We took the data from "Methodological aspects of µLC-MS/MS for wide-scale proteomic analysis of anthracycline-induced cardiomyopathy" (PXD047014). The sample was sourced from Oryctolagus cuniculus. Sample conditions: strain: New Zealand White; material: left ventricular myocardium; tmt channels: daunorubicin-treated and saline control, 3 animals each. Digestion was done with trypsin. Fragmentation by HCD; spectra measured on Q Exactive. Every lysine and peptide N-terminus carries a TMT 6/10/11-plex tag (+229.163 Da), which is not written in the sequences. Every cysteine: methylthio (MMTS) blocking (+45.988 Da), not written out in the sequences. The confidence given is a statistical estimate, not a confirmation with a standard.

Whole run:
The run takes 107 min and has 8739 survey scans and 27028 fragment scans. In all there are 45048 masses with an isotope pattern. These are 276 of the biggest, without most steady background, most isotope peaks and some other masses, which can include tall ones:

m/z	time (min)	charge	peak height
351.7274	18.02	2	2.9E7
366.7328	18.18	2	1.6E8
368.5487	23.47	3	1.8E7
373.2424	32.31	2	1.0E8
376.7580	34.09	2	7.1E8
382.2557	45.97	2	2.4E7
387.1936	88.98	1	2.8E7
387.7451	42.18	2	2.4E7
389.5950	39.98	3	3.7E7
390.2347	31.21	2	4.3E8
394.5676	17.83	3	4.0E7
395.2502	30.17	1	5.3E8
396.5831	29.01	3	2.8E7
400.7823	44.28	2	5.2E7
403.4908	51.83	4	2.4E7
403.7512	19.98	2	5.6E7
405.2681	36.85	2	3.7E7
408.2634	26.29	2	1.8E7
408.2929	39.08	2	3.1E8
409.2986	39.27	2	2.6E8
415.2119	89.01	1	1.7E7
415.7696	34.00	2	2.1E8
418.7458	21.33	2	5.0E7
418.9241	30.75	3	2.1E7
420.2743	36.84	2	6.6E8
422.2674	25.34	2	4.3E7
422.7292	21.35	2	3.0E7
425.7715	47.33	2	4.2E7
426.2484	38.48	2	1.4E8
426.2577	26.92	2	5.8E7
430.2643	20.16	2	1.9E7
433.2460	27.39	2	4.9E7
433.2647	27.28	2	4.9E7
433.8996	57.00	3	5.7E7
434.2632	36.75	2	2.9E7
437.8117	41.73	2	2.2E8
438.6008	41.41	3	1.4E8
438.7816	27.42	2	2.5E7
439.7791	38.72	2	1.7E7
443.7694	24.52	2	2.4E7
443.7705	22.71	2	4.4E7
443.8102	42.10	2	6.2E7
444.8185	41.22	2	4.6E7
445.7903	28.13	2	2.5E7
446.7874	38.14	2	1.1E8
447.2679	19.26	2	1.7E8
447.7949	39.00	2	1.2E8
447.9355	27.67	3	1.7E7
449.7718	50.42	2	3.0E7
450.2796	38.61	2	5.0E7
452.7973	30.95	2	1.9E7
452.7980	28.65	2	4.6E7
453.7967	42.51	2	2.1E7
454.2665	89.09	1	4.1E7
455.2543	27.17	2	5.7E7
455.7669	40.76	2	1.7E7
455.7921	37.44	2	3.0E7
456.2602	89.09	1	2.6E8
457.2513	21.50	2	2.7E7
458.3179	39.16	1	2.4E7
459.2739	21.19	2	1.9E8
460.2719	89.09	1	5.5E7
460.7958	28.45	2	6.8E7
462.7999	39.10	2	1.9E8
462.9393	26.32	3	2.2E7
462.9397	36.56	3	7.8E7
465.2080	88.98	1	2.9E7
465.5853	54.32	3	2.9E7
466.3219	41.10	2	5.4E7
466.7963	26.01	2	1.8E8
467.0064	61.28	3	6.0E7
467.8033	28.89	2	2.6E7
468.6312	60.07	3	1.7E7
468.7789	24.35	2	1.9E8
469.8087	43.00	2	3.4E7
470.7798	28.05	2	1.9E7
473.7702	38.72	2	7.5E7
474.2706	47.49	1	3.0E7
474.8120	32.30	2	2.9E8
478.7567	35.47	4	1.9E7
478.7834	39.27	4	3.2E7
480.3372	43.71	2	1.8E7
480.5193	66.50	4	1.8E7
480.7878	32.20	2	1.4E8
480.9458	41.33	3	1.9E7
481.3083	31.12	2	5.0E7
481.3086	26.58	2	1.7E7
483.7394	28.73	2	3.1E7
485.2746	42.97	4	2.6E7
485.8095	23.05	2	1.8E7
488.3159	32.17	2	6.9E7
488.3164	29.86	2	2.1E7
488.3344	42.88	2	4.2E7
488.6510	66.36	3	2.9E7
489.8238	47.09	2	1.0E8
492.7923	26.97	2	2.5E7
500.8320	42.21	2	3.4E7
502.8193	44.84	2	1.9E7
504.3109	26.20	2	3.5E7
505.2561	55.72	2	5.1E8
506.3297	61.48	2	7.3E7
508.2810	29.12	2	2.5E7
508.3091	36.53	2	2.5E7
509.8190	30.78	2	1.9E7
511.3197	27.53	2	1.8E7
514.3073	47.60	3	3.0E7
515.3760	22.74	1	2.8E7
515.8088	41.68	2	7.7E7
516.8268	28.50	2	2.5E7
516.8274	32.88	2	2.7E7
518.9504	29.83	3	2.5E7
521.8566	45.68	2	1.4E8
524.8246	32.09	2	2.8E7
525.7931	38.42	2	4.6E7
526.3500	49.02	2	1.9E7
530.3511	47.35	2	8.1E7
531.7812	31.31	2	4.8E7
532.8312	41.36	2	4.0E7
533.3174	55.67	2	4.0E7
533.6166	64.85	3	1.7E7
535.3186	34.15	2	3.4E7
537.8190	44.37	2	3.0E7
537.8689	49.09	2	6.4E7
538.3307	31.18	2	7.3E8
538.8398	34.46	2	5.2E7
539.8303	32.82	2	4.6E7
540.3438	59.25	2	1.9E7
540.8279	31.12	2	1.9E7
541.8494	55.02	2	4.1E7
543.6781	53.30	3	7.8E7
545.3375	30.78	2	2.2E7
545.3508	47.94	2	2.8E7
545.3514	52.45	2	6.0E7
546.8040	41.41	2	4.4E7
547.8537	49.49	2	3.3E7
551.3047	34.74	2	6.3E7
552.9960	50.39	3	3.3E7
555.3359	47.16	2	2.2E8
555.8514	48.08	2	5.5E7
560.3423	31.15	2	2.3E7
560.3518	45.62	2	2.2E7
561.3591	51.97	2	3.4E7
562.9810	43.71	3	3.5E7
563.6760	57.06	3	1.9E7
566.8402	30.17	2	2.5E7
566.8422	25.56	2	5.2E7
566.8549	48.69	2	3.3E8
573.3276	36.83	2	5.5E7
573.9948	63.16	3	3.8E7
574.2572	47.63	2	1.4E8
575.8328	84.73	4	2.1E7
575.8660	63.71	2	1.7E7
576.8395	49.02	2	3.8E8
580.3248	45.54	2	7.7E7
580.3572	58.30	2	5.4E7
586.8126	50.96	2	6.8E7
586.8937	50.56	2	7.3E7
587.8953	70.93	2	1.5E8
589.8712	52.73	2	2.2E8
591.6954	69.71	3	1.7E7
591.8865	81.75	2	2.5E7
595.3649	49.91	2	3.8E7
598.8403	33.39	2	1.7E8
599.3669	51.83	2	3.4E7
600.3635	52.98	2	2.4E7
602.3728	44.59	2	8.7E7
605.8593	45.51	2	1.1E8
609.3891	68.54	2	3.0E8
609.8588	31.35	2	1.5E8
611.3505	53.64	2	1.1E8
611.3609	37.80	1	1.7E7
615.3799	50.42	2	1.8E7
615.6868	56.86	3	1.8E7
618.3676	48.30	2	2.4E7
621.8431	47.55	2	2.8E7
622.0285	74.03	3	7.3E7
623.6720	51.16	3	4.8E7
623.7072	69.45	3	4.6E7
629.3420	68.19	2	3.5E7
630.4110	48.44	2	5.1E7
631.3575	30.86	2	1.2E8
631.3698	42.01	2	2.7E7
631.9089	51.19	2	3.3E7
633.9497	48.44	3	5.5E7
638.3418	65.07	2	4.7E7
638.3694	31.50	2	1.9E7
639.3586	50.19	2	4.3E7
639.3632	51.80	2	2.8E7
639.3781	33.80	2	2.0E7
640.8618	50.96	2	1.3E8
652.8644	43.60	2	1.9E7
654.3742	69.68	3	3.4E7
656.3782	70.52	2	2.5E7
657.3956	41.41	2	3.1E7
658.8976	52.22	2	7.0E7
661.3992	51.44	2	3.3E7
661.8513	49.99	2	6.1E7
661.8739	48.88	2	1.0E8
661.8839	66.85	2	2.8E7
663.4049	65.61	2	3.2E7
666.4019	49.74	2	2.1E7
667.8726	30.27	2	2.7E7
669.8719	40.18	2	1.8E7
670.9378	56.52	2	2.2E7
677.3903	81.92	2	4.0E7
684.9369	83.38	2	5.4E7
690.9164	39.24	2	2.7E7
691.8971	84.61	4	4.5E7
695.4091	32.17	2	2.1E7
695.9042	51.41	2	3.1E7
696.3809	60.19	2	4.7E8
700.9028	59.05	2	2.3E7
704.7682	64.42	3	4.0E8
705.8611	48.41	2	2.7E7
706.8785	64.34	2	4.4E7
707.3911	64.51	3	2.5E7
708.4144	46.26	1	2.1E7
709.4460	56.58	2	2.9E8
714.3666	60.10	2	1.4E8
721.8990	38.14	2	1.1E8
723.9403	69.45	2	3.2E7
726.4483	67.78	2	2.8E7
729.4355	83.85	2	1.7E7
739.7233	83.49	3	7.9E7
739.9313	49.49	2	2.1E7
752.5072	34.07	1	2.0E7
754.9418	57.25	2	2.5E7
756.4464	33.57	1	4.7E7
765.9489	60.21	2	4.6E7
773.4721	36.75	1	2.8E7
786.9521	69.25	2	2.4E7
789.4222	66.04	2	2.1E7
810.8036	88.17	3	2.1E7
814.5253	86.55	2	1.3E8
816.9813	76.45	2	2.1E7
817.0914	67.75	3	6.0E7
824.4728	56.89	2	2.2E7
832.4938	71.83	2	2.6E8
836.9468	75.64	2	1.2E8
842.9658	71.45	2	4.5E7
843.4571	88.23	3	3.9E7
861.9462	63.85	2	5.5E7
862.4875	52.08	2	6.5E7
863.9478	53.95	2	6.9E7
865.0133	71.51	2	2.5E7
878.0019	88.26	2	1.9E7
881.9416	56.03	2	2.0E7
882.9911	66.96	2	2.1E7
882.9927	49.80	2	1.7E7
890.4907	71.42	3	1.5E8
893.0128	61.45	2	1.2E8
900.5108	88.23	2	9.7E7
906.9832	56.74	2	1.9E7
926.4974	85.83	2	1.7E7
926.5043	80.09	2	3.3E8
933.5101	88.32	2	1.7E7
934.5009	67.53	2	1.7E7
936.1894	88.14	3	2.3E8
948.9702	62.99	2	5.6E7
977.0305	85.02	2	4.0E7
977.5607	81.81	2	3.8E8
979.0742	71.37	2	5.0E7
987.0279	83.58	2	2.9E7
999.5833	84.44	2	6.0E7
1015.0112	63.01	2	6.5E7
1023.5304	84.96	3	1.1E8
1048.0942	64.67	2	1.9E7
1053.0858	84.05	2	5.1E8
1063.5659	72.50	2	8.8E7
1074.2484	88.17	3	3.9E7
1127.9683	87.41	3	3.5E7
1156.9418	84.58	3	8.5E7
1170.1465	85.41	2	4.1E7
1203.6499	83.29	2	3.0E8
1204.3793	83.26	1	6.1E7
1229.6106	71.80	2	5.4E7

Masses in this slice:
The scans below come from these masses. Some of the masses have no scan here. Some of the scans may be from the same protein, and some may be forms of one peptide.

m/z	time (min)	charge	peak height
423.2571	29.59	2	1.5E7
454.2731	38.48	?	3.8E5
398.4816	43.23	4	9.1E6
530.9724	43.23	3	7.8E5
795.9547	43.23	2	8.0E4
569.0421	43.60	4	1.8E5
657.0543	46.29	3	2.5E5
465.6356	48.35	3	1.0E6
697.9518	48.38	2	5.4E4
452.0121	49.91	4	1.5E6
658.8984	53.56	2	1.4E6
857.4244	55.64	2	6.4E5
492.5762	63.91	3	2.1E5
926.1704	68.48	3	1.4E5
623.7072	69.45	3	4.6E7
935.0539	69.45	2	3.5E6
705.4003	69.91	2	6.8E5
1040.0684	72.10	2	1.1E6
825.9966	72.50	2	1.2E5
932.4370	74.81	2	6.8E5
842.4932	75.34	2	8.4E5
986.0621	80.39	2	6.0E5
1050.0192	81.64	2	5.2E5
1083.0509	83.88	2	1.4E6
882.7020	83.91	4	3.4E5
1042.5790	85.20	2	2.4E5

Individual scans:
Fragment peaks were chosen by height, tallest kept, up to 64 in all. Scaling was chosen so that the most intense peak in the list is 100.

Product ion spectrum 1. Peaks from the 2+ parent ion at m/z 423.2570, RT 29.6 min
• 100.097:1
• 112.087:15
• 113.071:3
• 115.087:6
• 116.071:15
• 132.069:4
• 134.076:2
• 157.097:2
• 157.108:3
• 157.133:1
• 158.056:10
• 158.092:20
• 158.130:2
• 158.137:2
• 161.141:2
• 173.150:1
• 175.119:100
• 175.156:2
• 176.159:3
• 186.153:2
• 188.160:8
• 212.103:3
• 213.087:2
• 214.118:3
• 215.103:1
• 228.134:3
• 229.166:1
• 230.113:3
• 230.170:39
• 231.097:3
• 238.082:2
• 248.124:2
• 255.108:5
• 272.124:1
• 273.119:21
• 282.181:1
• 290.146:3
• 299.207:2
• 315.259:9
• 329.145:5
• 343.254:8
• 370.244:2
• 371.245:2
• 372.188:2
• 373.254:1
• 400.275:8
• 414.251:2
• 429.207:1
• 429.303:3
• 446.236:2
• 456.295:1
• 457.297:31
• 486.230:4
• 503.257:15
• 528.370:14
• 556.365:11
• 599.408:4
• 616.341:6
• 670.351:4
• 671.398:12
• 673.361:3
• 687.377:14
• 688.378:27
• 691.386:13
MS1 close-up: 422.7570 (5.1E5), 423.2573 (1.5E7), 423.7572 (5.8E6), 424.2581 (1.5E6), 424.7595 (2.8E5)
Peak identities: no ion series assigned
Peptide call: not identified

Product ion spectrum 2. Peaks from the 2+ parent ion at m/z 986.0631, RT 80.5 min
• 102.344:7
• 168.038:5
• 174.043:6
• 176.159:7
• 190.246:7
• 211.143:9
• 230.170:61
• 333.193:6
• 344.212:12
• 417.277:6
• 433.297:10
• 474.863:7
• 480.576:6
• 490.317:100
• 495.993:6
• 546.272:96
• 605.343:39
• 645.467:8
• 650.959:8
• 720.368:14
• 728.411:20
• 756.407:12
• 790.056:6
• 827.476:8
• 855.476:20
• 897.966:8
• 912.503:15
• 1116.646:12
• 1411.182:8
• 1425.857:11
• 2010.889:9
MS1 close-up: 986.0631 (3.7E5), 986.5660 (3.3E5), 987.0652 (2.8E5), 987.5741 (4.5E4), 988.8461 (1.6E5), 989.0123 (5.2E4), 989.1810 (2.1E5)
Peak identities:
433.297,y2 +GK
490.317,y3 +G
605.343,y4 +N(deam)
720.368,y5 +D
1116.646,y9
1425.857,y12 +PLV
344.212,b1 +N
546.272,b3 +SD
756.407,b5 +PL
855.476,b6 +V
912.503,b7 +G
728.411,a5
827.476,a6
211.143,internal-PL
230.170,whole tag
Peptide call: NSDPLVGIILDN(deam)GGK
Confidence: 0.99
Other possibilities: nothing close

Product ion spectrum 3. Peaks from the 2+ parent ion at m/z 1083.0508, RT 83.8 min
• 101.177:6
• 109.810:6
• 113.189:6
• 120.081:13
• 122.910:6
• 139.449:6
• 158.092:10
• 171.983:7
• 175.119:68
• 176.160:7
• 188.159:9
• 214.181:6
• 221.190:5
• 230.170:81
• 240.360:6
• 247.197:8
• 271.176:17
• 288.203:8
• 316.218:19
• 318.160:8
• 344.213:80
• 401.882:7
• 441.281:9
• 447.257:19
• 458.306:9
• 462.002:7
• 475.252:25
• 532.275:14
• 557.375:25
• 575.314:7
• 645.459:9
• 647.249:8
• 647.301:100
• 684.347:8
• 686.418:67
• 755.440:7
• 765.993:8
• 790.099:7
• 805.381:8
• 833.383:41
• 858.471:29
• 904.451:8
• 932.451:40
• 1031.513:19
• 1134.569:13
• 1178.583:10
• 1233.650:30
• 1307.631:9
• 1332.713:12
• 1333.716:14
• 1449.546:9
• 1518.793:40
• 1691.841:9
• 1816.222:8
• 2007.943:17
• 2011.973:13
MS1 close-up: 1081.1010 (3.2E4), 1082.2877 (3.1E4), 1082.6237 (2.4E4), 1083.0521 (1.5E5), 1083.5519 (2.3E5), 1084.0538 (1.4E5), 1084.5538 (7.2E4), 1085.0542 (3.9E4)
Peak identities:
175.119,y1 +R
288.203,y2 +I
458.306,y4 +GL
557.375,y5 +V
686.418,y6 +E
858.471,y8 +GD
1134.569,y10 +FE
1233.650,y11 +V
1332.713,y12 +V
1518.793,y13 +W
344.213,b1 +N
475.252,b2 +M
532.275,b3 +G
647.301,b4 +D
833.383,b5 +W
932.451,b6 +V
1031.513,b7 +V
1178.583,b8 +F
1307.631,b9 +E
158.092,y1-NH3
271.176,y2-NH3
441.281,y4-NH3
316.218,a1
447.257,a2
805.381,a5
904.451,a6
120.081,imm. F
230.170,whole tag
1333.716,y12 isotope
Peptide call: NMGDWVVFEGDEVGLIR
Confidence: 0.99
Other possibilities: nothing close

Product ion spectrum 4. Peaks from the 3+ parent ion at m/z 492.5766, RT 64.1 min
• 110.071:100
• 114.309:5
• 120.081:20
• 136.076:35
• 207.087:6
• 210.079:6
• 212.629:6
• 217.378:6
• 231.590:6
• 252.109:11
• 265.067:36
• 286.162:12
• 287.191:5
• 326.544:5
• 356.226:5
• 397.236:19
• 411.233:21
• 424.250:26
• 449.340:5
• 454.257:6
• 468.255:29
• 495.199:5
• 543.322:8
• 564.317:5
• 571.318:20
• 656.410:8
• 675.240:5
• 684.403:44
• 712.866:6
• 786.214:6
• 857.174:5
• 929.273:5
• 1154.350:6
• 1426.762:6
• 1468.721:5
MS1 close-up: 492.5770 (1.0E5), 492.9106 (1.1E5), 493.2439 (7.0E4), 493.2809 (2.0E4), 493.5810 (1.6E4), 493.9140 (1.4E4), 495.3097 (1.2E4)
Peak identities:
265.067,y2 +PC
287.191,b1 +G
424.250,b2 +H
212.629,b2 2+
571.318,b3 +F
286.162,b3 2+
684.403,b4 +L
411.233,b5 2+ +H
468.255,b6 2+ +N
543.322,a3
656.410,a4
252.109,internal-HN
110.071,imm. H
120.081,imm. F
136.076,imm. Y
Peptide call: GHFLHNIYPC
Confidence: 0.99
Other possibilities: nothing close

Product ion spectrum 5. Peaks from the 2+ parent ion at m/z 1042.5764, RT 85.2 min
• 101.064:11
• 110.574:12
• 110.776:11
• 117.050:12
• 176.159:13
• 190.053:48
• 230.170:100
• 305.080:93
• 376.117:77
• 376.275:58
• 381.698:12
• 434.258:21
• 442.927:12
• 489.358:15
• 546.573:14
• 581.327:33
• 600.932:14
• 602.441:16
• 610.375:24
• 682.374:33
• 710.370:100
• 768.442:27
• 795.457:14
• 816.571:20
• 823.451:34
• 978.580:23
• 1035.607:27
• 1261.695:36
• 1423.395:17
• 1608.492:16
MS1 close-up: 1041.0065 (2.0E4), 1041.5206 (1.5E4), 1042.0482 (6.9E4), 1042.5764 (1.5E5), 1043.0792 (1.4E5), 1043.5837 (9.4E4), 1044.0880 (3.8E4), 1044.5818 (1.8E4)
Peak identities:
376.275,y1 +K
610.375,y3 +SF
768.442,y5 +GT
978.580,y7 +PL
1035.607,y8 +G
1261.695,y10 +PE
434.258,b2 +FG
581.327,b3 +F
710.370,b4 +E
823.451,b5 +L
682.374,a4
795.457,a5
230.170,whole tag
Peptide call: FGFELPEGPLGTSFK
Confidence: 0.99
Other possibilities: nothing close

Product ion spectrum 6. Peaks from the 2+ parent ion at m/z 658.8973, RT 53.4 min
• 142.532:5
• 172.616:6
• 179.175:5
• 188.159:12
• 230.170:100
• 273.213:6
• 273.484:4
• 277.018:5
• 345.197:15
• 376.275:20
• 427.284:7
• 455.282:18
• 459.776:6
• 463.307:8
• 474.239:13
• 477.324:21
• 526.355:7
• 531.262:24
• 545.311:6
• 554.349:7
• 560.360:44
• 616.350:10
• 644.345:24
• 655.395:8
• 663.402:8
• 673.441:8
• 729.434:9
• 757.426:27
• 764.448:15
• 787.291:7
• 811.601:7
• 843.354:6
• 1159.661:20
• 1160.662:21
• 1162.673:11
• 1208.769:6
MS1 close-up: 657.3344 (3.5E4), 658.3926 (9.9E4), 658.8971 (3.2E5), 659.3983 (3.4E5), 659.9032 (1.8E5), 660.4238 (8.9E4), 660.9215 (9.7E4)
Peak identities:
376.275,y1 +K
463.307,y2 +S
560.360,y3 +P
673.441,y4 +L
345.197,b1 +D
474.239,b2 +E
531.262,b3 +G
644.345,b4 +L
757.426,b5 +L
616.350,a4
729.434,a5
230.170,whole tag
Peptide call: DEGLLPSK
Confidence: 0.99
Other possibilities: nothing close

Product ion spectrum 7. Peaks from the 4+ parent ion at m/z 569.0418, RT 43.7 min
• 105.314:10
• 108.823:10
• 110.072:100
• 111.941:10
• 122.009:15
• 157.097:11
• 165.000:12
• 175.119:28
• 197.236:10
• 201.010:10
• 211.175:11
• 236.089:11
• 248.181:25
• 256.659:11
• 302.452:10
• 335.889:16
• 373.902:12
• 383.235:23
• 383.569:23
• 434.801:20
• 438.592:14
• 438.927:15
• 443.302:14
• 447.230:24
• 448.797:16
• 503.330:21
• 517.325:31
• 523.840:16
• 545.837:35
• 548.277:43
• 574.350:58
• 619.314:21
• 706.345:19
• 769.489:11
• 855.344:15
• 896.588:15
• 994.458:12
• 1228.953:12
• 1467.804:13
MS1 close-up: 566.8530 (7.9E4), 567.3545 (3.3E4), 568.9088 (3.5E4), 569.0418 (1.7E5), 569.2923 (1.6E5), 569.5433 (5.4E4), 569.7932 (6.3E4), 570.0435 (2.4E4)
Peak identities:
175.119,y1 +R
447.230,y4 +GTN
548.277,y5 +T
619.314,y6 +A
706.345,y7 +S
855.344,y8 +C
896.588,b6
448.797,b6 2+
517.325,b7 2+ +H
545.837,b8 2+ +G
574.350,b9 2+ +G
383.235,b9 3+
110.072,imm. H
383.569,b9 3+ isotope
Peptide call: RVLGQLHGGPSSCSATGTNR
Confidence: 0.99
Other possibilities: nothing close

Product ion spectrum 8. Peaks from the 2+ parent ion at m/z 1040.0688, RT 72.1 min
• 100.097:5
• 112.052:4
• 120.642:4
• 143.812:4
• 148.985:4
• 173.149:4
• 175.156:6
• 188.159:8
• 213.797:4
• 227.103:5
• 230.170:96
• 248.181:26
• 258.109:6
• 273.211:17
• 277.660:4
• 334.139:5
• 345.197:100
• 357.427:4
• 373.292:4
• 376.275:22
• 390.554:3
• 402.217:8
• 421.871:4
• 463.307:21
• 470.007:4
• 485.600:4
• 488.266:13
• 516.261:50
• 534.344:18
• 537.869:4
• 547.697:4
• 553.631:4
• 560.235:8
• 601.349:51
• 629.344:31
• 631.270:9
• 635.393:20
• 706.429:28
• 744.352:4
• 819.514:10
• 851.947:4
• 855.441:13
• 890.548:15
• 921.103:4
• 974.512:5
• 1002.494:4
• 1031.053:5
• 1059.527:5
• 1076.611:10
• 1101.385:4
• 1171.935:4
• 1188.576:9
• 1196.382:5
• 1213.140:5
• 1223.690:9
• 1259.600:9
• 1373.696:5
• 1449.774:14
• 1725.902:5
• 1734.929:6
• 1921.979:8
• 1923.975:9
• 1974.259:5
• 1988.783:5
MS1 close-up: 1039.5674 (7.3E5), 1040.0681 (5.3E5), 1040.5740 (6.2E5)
Peak identities:
376.275,y1 +K
463.307,y2 +S
534.344,y3 +A
635.393,y4 +T
706.429,y5 +A
819.514,y6 +I
890.548,y7 +A
1076.611,y9 +GE
1223.690,y10 +F
1449.774,y12 +PE
345.197,b1 +N(deam)
402.217,b2 +G
516.261,b3 +N
629.344,b4 +L
855.441,b6 +PE
1059.527,b8 +FG
1188.576,b9 +E
1259.600,b10 +A
488.266,a3
601.349,a4
1031.053,p-NH3 2+
227.103,internal-PE
258.109,internal-GEA
334.139,internal-EFG
560.235,internal-PEFGE
631.270,internal-PEFGEA
230.170,whole tag
Peptide call: N(deam)GNLPEFGEAIATASK at M+1
Confidence: 0.90
Other possibilities: nothing close

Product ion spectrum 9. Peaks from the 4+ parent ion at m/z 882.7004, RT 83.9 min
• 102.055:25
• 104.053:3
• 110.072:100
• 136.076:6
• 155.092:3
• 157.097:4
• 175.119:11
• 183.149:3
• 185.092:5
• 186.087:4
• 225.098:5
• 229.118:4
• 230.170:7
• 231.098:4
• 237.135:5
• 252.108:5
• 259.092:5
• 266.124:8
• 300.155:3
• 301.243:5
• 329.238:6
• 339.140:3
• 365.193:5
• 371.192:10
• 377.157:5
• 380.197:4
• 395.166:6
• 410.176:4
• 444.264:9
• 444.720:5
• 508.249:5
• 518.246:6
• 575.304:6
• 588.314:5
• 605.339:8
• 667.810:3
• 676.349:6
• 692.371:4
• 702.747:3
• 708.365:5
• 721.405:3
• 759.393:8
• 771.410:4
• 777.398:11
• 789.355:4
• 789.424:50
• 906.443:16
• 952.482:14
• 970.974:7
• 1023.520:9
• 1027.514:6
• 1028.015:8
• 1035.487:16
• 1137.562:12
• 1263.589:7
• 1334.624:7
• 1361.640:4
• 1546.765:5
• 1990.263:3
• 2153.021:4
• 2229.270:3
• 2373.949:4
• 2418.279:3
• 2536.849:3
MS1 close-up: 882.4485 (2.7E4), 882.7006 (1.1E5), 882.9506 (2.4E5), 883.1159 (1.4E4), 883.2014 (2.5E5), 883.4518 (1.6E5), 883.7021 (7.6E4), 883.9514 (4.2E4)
Peak identities:
175.119,y1 +R
605.339,y5
692.371,y6 +S
789.424,y7 +P
952.482,y8 +Y
1023.520,y9 +A
1137.562,y10 +N
1361.640,y12 +SH
329.238,b1 +V
444.264,b2 +D
575.304,b3 +M
676.349,b4 +T
777.398,b5 +T
906.443,b6 +E
1035.487,b7 +E
1263.589,b9 +ID
1334.624,b10 +A
1546.765,b12 +LV
970.974,b15 2+ +HQE
1027.514,b16 2+ +I
588.314,y5-NH3
771.410,y7-H2O
759.393,b5-H2O
301.243,a1
157.097,internal-PS-CO
185.092,internal-PS
186.087,internal-NA
225.098,internal-SH
229.118,internal-ID
231.098,internal-TE
237.135,internal-VH
252.108,internal-HN
259.092,internal-EE
266.124,internal-HQ
300.155,internal-IDA
339.140,internal-SHN
365.193,internal-VHQ
371.192,internal-QEI
377.157,internal-HQE-H2O
395.166,internal-HQE
410.176,internal-SHNA
508.249,internal-HQEI
102.055,imm. E
104.053,imm. M
110.072,imm. H
136.076,imm. Y
230.170,whole tag
1028.015,b16 2+ isotope
Peptide call: VDMTTEEIDALVHQEIISHNAYPSPLGYR
Confidence: 0.99
Other possibilities: nothing close

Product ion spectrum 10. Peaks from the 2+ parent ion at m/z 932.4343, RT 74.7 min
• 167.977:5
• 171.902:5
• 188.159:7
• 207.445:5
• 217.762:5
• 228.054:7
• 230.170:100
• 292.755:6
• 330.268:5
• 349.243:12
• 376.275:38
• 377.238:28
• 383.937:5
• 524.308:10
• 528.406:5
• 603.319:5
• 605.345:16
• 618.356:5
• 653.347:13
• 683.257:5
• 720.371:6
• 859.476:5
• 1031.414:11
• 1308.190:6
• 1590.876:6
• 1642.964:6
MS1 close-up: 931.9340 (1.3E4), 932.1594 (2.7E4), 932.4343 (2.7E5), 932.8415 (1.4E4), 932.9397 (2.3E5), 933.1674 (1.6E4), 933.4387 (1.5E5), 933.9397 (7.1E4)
Peak identities:
376.275,y1 +K
605.345,y3 +ND
720.371,y4 +D
377.238,b1 +F
524.308,b2 +F
653.347,b3 +E
1031.414,b6 +NCD
349.243,a1
230.170,whole tag
Peptide call: FFENCDLDNDK
Confidence: 0.99
Other possibilities: nothing close

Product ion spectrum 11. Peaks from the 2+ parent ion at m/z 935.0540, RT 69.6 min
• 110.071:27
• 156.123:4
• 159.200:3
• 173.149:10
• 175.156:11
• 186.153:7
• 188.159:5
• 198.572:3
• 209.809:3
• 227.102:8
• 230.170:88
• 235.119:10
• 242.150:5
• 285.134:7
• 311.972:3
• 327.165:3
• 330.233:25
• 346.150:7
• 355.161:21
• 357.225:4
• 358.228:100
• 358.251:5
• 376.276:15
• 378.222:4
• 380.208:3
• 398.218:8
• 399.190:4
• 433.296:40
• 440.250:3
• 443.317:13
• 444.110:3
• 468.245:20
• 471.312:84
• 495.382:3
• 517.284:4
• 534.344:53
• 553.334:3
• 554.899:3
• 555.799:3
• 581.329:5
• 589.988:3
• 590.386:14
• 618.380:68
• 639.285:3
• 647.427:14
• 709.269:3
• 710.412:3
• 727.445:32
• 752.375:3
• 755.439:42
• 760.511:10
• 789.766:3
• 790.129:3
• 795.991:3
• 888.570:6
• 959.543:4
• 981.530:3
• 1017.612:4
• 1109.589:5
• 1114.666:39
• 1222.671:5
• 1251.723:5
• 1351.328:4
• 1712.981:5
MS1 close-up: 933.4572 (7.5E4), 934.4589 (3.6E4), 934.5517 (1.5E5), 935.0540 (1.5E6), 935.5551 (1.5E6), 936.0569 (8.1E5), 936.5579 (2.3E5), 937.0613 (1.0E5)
Peak identities:
376.276,y1 +K
433.296,y2 +G
534.344,y3 +T
647.427,y4 +I
760.511,y5 +L
888.570,y6 +Q
1017.612,y7 +E
1114.666,y8 +P
1251.723,y9 +H
358.228,b1 +Q
471.312,b2 +L
618.380,b3 +F
755.439,b4 +H
981.530,b6 +PE
1109.589,b7 +Q
1222.671,b8 +L
330.233,a1
443.317,a2
590.386,a3
727.445,a4
227.102,internal-PE
235.119,internal-HP
242.150,internal-QL
285.134,internal-FH
355.161,internal-PEQ
398.218,internal-LFH
468.245,internal-PEQL
581.329,internal-PEQLI
110.071,imm. H
230.170,whole tag
Peptide call: QLFHPEQLITGK
Confidence: 0.99
Other possibilities: nothing close

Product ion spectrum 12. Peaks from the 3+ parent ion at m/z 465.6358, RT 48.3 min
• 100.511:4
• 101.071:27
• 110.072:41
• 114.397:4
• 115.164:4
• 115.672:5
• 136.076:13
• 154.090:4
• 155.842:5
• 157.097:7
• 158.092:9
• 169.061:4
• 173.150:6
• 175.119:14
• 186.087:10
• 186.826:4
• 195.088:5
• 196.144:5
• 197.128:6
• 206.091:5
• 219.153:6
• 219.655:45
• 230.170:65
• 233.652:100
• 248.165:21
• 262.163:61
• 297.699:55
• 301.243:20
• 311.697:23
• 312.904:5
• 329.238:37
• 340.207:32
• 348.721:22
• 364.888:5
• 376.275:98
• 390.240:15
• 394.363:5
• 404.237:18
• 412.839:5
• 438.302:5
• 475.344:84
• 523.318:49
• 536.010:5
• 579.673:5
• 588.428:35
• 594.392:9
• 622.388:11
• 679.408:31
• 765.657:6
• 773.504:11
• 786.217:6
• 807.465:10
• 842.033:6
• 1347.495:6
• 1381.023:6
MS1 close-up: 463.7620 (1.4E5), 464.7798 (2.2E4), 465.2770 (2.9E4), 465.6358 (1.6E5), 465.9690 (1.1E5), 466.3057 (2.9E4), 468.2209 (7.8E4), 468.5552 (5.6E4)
Peak identities:
376.275,y1 +K
475.344,y2 +V
588.428,y3 +L
773.504,y5 +GQ
329.238,b1 +V
233.652,b2 2+ +H
523.318,b3 +G
262.163,b3 2+
622.388,b4 +V
311.697,b4 2+
679.408,b5 +G
340.207,b5 2+
807.465,b6 +Q
404.237,b6 2+
301.243,a1
438.302,a2
594.392,a4
157.097,internal-GV
158.092,internal-GQ-CO
186.087,internal-GQ
195.088,internal-HG
101.071,imm. Q
110.072,imm. H
230.170,whole tag
Peptide call: VHGVGQLVK
Confidence: 0.99
Other possibilities: nothing close

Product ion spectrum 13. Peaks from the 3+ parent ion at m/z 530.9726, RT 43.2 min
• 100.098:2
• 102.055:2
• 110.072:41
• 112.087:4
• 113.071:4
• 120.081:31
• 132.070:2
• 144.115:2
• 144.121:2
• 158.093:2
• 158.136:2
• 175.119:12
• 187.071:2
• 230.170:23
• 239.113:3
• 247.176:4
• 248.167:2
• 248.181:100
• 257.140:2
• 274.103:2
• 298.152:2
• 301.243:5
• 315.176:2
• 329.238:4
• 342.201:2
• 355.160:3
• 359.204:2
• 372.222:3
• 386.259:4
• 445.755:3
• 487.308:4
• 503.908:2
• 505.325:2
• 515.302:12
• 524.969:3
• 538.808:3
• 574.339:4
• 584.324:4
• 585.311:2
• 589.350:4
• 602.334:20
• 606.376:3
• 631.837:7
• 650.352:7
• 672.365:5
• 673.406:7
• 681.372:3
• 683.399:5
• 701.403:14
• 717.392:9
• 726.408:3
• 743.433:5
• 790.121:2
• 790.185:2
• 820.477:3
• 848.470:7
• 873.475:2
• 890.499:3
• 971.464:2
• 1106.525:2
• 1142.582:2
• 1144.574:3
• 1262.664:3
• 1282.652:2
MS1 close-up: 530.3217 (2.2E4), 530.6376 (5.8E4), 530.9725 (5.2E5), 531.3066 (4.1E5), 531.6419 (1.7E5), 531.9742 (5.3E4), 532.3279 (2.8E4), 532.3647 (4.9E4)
Peak identities:
175.119,y1 +R
1262.664,y11
631.837,y11 2+
329.238,b1 +V
386.259,b2 +G
158.093,y1-NH3
301.243,a1
524.969,p-H2O 3+
102.055,imm. E
112.087,imm. R-NH3
230.170,whole tag
Peptide call: VGMLALEM(ox)LGRR
Confidence: 0.85
Other possibilities: other 0.15

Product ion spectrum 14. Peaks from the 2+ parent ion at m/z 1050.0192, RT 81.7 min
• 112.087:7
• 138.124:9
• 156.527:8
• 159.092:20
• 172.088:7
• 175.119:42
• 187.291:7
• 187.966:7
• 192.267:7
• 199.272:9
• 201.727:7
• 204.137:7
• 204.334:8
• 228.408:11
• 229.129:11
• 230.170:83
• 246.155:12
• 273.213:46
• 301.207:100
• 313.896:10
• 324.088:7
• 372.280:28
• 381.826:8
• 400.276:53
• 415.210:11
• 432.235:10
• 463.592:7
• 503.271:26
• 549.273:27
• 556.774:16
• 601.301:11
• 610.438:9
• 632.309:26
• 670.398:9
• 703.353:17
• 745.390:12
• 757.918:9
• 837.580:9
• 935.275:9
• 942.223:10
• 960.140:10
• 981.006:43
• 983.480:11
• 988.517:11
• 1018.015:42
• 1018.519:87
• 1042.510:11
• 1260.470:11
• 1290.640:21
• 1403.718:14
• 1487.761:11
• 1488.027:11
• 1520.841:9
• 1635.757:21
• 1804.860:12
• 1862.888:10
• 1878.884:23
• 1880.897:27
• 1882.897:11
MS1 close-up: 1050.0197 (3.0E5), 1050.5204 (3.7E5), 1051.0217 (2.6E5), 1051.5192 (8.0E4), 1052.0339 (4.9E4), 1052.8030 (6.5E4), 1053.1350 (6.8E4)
Peak identities:
175.119,y1 +R
246.155,y2 +A
432.235,y3 +W
503.271,y4 +A
632.309,y5 +E
703.353,y6 +A
988.517,y9 +TAI
1290.640,y12 +SNT
1403.718,y13 +L
301.207,b1 +A
400.276,b2 +V
549.273,b3 +C
229.129,y2-NH3
415.210,y3-NH3
1635.757,y15-CH4SO
745.390,b5-CH4SO
273.213,a1
372.280,a2
1018.015,p-CH4SO 2+
112.087,imm. R-NH3
159.092,imm. W
230.170,whole tag
1018.519,p-CH4SO 2+ isotope
Peptide call: AVCM(ox)LSNTTAIAEAWAR
Confidence: 0.99
Other possibilities: nothing close

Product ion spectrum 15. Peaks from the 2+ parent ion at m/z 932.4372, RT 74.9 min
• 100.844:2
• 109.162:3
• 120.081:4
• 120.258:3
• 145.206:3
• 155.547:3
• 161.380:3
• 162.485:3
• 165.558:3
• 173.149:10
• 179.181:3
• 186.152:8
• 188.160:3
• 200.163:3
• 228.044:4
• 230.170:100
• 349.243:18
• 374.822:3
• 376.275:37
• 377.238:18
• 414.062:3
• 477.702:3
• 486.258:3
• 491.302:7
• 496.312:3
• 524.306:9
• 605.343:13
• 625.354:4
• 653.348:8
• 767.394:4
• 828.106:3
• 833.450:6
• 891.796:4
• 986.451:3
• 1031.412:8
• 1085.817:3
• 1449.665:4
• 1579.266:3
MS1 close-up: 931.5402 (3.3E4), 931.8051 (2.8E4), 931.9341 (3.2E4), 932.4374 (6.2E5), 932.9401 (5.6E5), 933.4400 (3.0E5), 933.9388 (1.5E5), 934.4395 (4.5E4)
The same precursor as scan 10 and at about the same time. The peaks in common include scan 10's b1, b2, b3, b6, y1 and y3.
Peak identities:
376.275,y1 +K
491.302,y2 +D
605.343,y3 +N
833.450,y5 +LD
377.238,b1 +F
524.306,b2 +F
653.348,b3 +E
767.394,b4 +N
1031.412,b6 +CD
349.243,a1
496.312,a2
625.354,a3
120.081,imm. F
230.170,whole tag
Peptide call: FFENCDLDNDK
Confidence: 0.99
Other possibilities: nothing close

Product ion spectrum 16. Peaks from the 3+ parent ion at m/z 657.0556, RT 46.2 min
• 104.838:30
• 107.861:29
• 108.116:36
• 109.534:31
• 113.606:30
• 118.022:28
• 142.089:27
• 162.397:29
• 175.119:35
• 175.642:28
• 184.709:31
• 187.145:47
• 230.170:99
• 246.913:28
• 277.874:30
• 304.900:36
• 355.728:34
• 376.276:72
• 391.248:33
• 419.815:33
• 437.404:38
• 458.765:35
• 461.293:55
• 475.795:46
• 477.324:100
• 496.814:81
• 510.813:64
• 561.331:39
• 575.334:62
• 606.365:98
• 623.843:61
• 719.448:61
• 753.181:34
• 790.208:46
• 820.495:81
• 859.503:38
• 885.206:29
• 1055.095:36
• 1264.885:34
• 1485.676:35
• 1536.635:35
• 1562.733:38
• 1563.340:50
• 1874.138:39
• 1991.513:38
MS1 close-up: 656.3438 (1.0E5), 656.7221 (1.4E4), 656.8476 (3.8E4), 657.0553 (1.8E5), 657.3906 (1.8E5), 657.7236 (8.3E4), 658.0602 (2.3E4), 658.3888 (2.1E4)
Peak identities:
376.276,y1 +K
477.324,y2 +T
606.365,y3 +E
719.448,y4 +I
820.495,y5 +T
355.728,b5 2+
391.248,b6 2+ +A
510.813,b9 2+ +PAA
575.334,b10 2+ +E
230.170,whole tag
Peptide call: ARPVGAPAAETIETK
Confidence: 0.99
Other possibilities: nothing close

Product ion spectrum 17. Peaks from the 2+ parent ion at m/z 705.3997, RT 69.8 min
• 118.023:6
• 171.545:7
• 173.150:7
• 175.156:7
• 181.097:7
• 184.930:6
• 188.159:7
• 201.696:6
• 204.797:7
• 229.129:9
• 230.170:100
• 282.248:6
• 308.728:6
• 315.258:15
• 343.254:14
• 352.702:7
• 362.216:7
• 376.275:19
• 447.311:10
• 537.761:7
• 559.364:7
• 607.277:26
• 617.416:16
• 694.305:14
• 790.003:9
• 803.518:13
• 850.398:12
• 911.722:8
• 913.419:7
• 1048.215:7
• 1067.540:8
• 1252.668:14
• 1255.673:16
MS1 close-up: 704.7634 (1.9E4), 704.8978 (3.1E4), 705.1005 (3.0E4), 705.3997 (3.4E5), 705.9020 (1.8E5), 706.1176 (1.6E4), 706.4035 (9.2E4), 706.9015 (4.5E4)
Peak identities:
376.275,y1 +K
447.311,y2 +A
617.416,y4 +GL
803.518,y6 +SV
1067.540,y8 +CD
343.254,b1 +I
607.277,b3 +CD
694.305,b4 +S
850.398,b6 +VG
315.258,a1
230.170,whole tag
Peptide call: ICDSVGLAK
Confidence: 0.99
Other possibilities: nothing close

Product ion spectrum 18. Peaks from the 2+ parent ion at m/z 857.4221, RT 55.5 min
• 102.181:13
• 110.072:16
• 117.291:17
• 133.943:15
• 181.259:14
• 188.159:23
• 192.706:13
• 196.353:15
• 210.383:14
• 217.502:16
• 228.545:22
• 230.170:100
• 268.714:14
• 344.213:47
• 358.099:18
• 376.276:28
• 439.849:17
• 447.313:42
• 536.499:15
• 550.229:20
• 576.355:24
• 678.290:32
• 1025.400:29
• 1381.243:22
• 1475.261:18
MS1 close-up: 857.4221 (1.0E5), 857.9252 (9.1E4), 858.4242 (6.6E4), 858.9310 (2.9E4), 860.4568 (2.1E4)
Peak identities:
376.276,y1 +K
447.313,y2 +A
576.355,y3 +E
344.213,b1 +N
550.229,b3 +CG
678.290,b4 +Q
1025.400,b7 +MSE
230.170,whole tag
Peptide call: NCGQMSEIEAK
Confidence: 0.99
Other possibilities: nothing close

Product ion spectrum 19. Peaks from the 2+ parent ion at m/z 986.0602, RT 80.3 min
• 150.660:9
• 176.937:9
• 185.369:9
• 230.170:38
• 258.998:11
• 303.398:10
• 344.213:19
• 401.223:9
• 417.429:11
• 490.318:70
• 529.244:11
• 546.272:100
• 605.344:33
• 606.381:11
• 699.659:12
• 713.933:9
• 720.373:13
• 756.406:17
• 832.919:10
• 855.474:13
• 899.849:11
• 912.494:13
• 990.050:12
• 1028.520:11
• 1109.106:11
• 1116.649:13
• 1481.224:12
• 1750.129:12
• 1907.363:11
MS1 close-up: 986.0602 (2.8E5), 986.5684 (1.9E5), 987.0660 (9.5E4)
Same precursor as scan 2 and at about the same time. The peaks in common include that scan's b3, b5, b6, b7, y3, y4, y5 and y9.
Peak identities:
490.318,y3 +GGK
605.344,y4 +N(deam)
720.373,y5 +D
1116.649,y9
344.213,b1 +N
546.272,b3 +SD
756.406,b5 +PL
855.474,b6 +V
912.494,b7 +G
529.244,b3-NH3
230.170,whole tag
Peptide call: NSDPLVGIILDN(deam)GGK
Confidence: 0.99
Other possibilities: nothing close

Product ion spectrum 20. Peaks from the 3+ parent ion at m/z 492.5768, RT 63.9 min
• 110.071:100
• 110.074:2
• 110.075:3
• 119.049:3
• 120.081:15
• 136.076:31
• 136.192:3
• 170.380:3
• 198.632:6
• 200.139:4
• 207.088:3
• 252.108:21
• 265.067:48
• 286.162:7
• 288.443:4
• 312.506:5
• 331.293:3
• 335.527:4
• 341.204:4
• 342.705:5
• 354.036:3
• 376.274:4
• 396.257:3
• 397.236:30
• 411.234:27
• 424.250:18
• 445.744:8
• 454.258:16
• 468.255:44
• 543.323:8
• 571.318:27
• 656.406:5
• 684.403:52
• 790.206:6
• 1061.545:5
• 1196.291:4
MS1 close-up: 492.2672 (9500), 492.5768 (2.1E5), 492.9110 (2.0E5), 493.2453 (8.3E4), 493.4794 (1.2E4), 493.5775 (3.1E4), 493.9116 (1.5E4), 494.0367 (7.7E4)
The same precursor as scan 4 and at about the same time. Recurring here: scan 4's b2, b3, b3 2+, b4, b5 2+, b6 2+ and y2.
Peak identities:
265.067,y2 +PC
424.250,b2 +GH
571.318,b3 +F
286.162,b3 2+
684.403,b4 +L
342.705,b4 2+
411.234,b5 2+ +H
468.255,b6 2+ +N
396.257,a2
543.323,a3
656.406,a4
252.108,internal-HN
110.071,imm. H
120.081,imm. F
136.076,imm. Y
Peptide call: GHFLHNIYPC
Confidence: 0.99
Other possibilities: nothing close

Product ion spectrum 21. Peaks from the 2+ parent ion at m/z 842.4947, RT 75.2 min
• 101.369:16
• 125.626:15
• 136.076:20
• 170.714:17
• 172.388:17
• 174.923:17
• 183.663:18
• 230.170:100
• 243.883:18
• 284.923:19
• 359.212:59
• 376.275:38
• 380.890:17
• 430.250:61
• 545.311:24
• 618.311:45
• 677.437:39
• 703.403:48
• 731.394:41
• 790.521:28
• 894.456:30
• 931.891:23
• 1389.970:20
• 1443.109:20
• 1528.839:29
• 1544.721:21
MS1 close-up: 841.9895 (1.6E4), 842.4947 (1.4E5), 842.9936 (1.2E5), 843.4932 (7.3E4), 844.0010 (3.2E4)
Peak identities:
376.275,y1 +K
677.437,y4 +STL
790.521,y5 +I
359.212,b1 +E
430.250,b2 +A
618.311,b4 +MG
731.394,b5 +I
894.456,b6 +Y
703.403,a5
136.076,imm. Y
230.170,whole tag
Peptide call: EAMGIYISTLK
Confidence: 0.99
Other possibilities: nothing close

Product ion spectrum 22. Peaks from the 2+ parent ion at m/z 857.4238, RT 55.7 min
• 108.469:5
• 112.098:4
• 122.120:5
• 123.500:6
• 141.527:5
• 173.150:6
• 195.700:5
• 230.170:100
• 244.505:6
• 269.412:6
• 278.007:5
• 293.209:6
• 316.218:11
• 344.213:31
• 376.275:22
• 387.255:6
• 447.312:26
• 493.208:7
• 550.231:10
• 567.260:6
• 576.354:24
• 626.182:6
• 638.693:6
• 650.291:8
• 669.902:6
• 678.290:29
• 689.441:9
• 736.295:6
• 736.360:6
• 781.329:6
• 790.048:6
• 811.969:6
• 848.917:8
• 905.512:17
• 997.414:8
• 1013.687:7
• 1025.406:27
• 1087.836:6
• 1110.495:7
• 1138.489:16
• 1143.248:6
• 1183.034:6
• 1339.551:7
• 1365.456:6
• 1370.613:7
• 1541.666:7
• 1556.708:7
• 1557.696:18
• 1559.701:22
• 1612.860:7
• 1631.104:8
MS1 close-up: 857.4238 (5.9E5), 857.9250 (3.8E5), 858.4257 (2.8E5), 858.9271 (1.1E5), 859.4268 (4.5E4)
Same precursor as scan 18 and at about the same time. The peaks in common include scan 18's b1, b3, b4, b7, y1, y2 and y3.
Peak identities:
376.275,y1 +K
447.312,y2 +A
576.354,y3 +E
689.441,y4 +I
905.512,y6 +SE
344.213,b1 +N
493.208,b2 +C
550.231,b3 +G
678.290,b4 +Q
1025.406,b7 +MSE
1138.489,b8 +I
316.218,a1
650.291,a4
997.414,a7
1110.495,a8
230.170,whole tag
Peptide call: NCGQMSEIEAK
Confidence: 0.99
Other possibilities: nothing close

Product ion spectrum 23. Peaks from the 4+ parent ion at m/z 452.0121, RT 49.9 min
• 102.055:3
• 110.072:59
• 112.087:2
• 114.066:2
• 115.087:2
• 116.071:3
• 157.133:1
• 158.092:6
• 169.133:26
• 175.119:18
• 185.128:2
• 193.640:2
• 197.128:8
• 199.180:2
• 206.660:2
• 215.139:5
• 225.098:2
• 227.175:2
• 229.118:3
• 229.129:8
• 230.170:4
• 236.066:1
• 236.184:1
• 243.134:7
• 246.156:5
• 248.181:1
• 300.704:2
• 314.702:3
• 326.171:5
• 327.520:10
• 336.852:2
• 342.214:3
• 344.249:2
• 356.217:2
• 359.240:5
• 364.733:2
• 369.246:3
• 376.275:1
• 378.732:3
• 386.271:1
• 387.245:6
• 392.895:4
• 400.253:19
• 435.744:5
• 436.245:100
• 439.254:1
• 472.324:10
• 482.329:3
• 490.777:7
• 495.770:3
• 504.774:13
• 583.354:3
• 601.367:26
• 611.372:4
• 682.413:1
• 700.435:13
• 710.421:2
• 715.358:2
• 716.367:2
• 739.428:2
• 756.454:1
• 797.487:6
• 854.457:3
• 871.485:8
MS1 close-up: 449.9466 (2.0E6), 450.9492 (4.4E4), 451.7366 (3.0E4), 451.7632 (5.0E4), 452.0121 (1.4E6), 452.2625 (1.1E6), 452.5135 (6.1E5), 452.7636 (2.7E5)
Peak identities:
175.119,y1 +R
246.156,y2 +A
359.240,y3 +L
472.324,y4 +L
601.367,y5 +E
700.435,y6 +V
797.487,y7 +P
386.271,b1 +R
193.640,b1 2+
314.702,b3 2+ +LE
756.454,b5 +AG
378.732,b5 2+
871.485,b6 +D
436.245,b6 2+
504.774,b7 2+ +H
336.852,b7 3+
158.092,y1-NH3
229.129,y2-NH3
342.214,y3-NH3
583.354,y5-H2O
482.329,b2-NH3
611.372,b3-NH3
682.413,b4-NH3
739.428,b5-NH3
854.457,b6-NH3
495.770,b7-H2O 2+
157.133,internal-LA-CO
169.133,internal-PV-CO
185.128,internal-LA
197.128,internal-PV
199.180,internal-LL-CO
215.139,internal-LE-CO
227.175,internal-LL
229.118,internal-VE
243.134,internal-LE
326.171,internal-PVE
356.217,internal-ELL
439.254,internal-PVEL
102.055,imm. E
110.072,imm. H
112.087,imm. R-NH3
230.170,whole tag
Peptide call: RLEAGDHPVELLAR
Confidence: 0.99
Other possibilities: nothing close

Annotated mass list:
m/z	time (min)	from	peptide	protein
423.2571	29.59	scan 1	unlabelled	-
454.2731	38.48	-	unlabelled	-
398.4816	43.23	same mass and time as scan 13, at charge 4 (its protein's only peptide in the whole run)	VGMLALEM(ox)LGRR	ZSWIM8 (rests on one peptide)
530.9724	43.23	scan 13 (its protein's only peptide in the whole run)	VGMLALEM(ox)LGRR	ZSWIM8 (rests on one peptide)
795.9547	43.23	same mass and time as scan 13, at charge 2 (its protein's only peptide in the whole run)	VGMLALEM(ox)LGRR	ZSWIM8 (rests on one peptide)
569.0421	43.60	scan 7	RVLGQLHGGPSSCSATGTNR	Protease 1 (P15636) of Achromobacter lyticus, a contaminant
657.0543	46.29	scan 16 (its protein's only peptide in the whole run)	ARPVGAPAAETIETK	ANKS1A (rests on one peptide)
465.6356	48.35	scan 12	VHGVGQLVK	LCMT1
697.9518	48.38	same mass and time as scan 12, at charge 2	VHGVGQLVK	LCMT1
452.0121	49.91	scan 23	RLEAGDHPVELLAR	SPARC
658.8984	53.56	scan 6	DEGLLPSK	LCMT1
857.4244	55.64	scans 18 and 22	NCGQMSEIEAK	TLN1
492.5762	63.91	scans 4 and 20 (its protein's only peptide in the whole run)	GHFLHNIYPC	BVES (rests on one peptide)
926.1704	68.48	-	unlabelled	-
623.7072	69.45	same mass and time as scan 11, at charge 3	QLFHPEQLITGK	TUBA1B
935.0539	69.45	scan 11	QLFHPEQLITGK	TUBA1B
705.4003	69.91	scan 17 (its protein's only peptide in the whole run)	ICDSVGLAK	APPL1 (rests on one peptide)
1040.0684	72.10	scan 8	N(deam)GNLPEFGEAIATASK at M+1	TLN1
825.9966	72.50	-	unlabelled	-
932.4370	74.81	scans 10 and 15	FFENCDLDNDK	SPARC
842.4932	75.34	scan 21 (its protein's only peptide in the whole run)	EAMGIYISTLK	Activator of HSP90 ATPase activity 1 (G1SFE9) (rests on one peptide)
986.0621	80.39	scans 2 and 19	NSDPLVGIILDN(deam)GGK	COL14A1
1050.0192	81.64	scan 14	AVCM(ox)LSNTTAIAEAWAR	TUBA1B
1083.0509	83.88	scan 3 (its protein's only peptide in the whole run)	NMGDWVVFEGDEVGLIR	MT-ND6 (rests on one peptide)
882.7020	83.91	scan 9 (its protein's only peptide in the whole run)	VDMTTEEIDALVHQEIISHNAYPSPLGYR	METAP1D (rests on one peptide)
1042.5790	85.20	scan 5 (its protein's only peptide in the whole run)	FGFELPEGPLGTSFK	TXNIP (rests on one peptide)

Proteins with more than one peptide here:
- Scans 6 and 12: 2 peptides of Leucine carboxyl methyltransferase 1 (LCMT1, A0A5F9DE15). These scans cover residues 73-81 and 109-116 of its 343 residues.
- Scans 8, 18 and 22: 2 peptides of Talin 1 (TLN1, G1SYV9). These scans cover residues 285-295 and 1433-1448 of its 2558 residues.
- Scans 10, 15 and 23: 2 peptides of SPARC (SPARC, G1T2N1). These scans cover residues 217-230 and 281-291 of its 315 residues.
- Scans 11 and 14: 2 peptides of Tubulin alpha chain (TUBA1B, A0A5F9CBL0). These scans cover residues 85-96 and 374-390 of its 451 residues.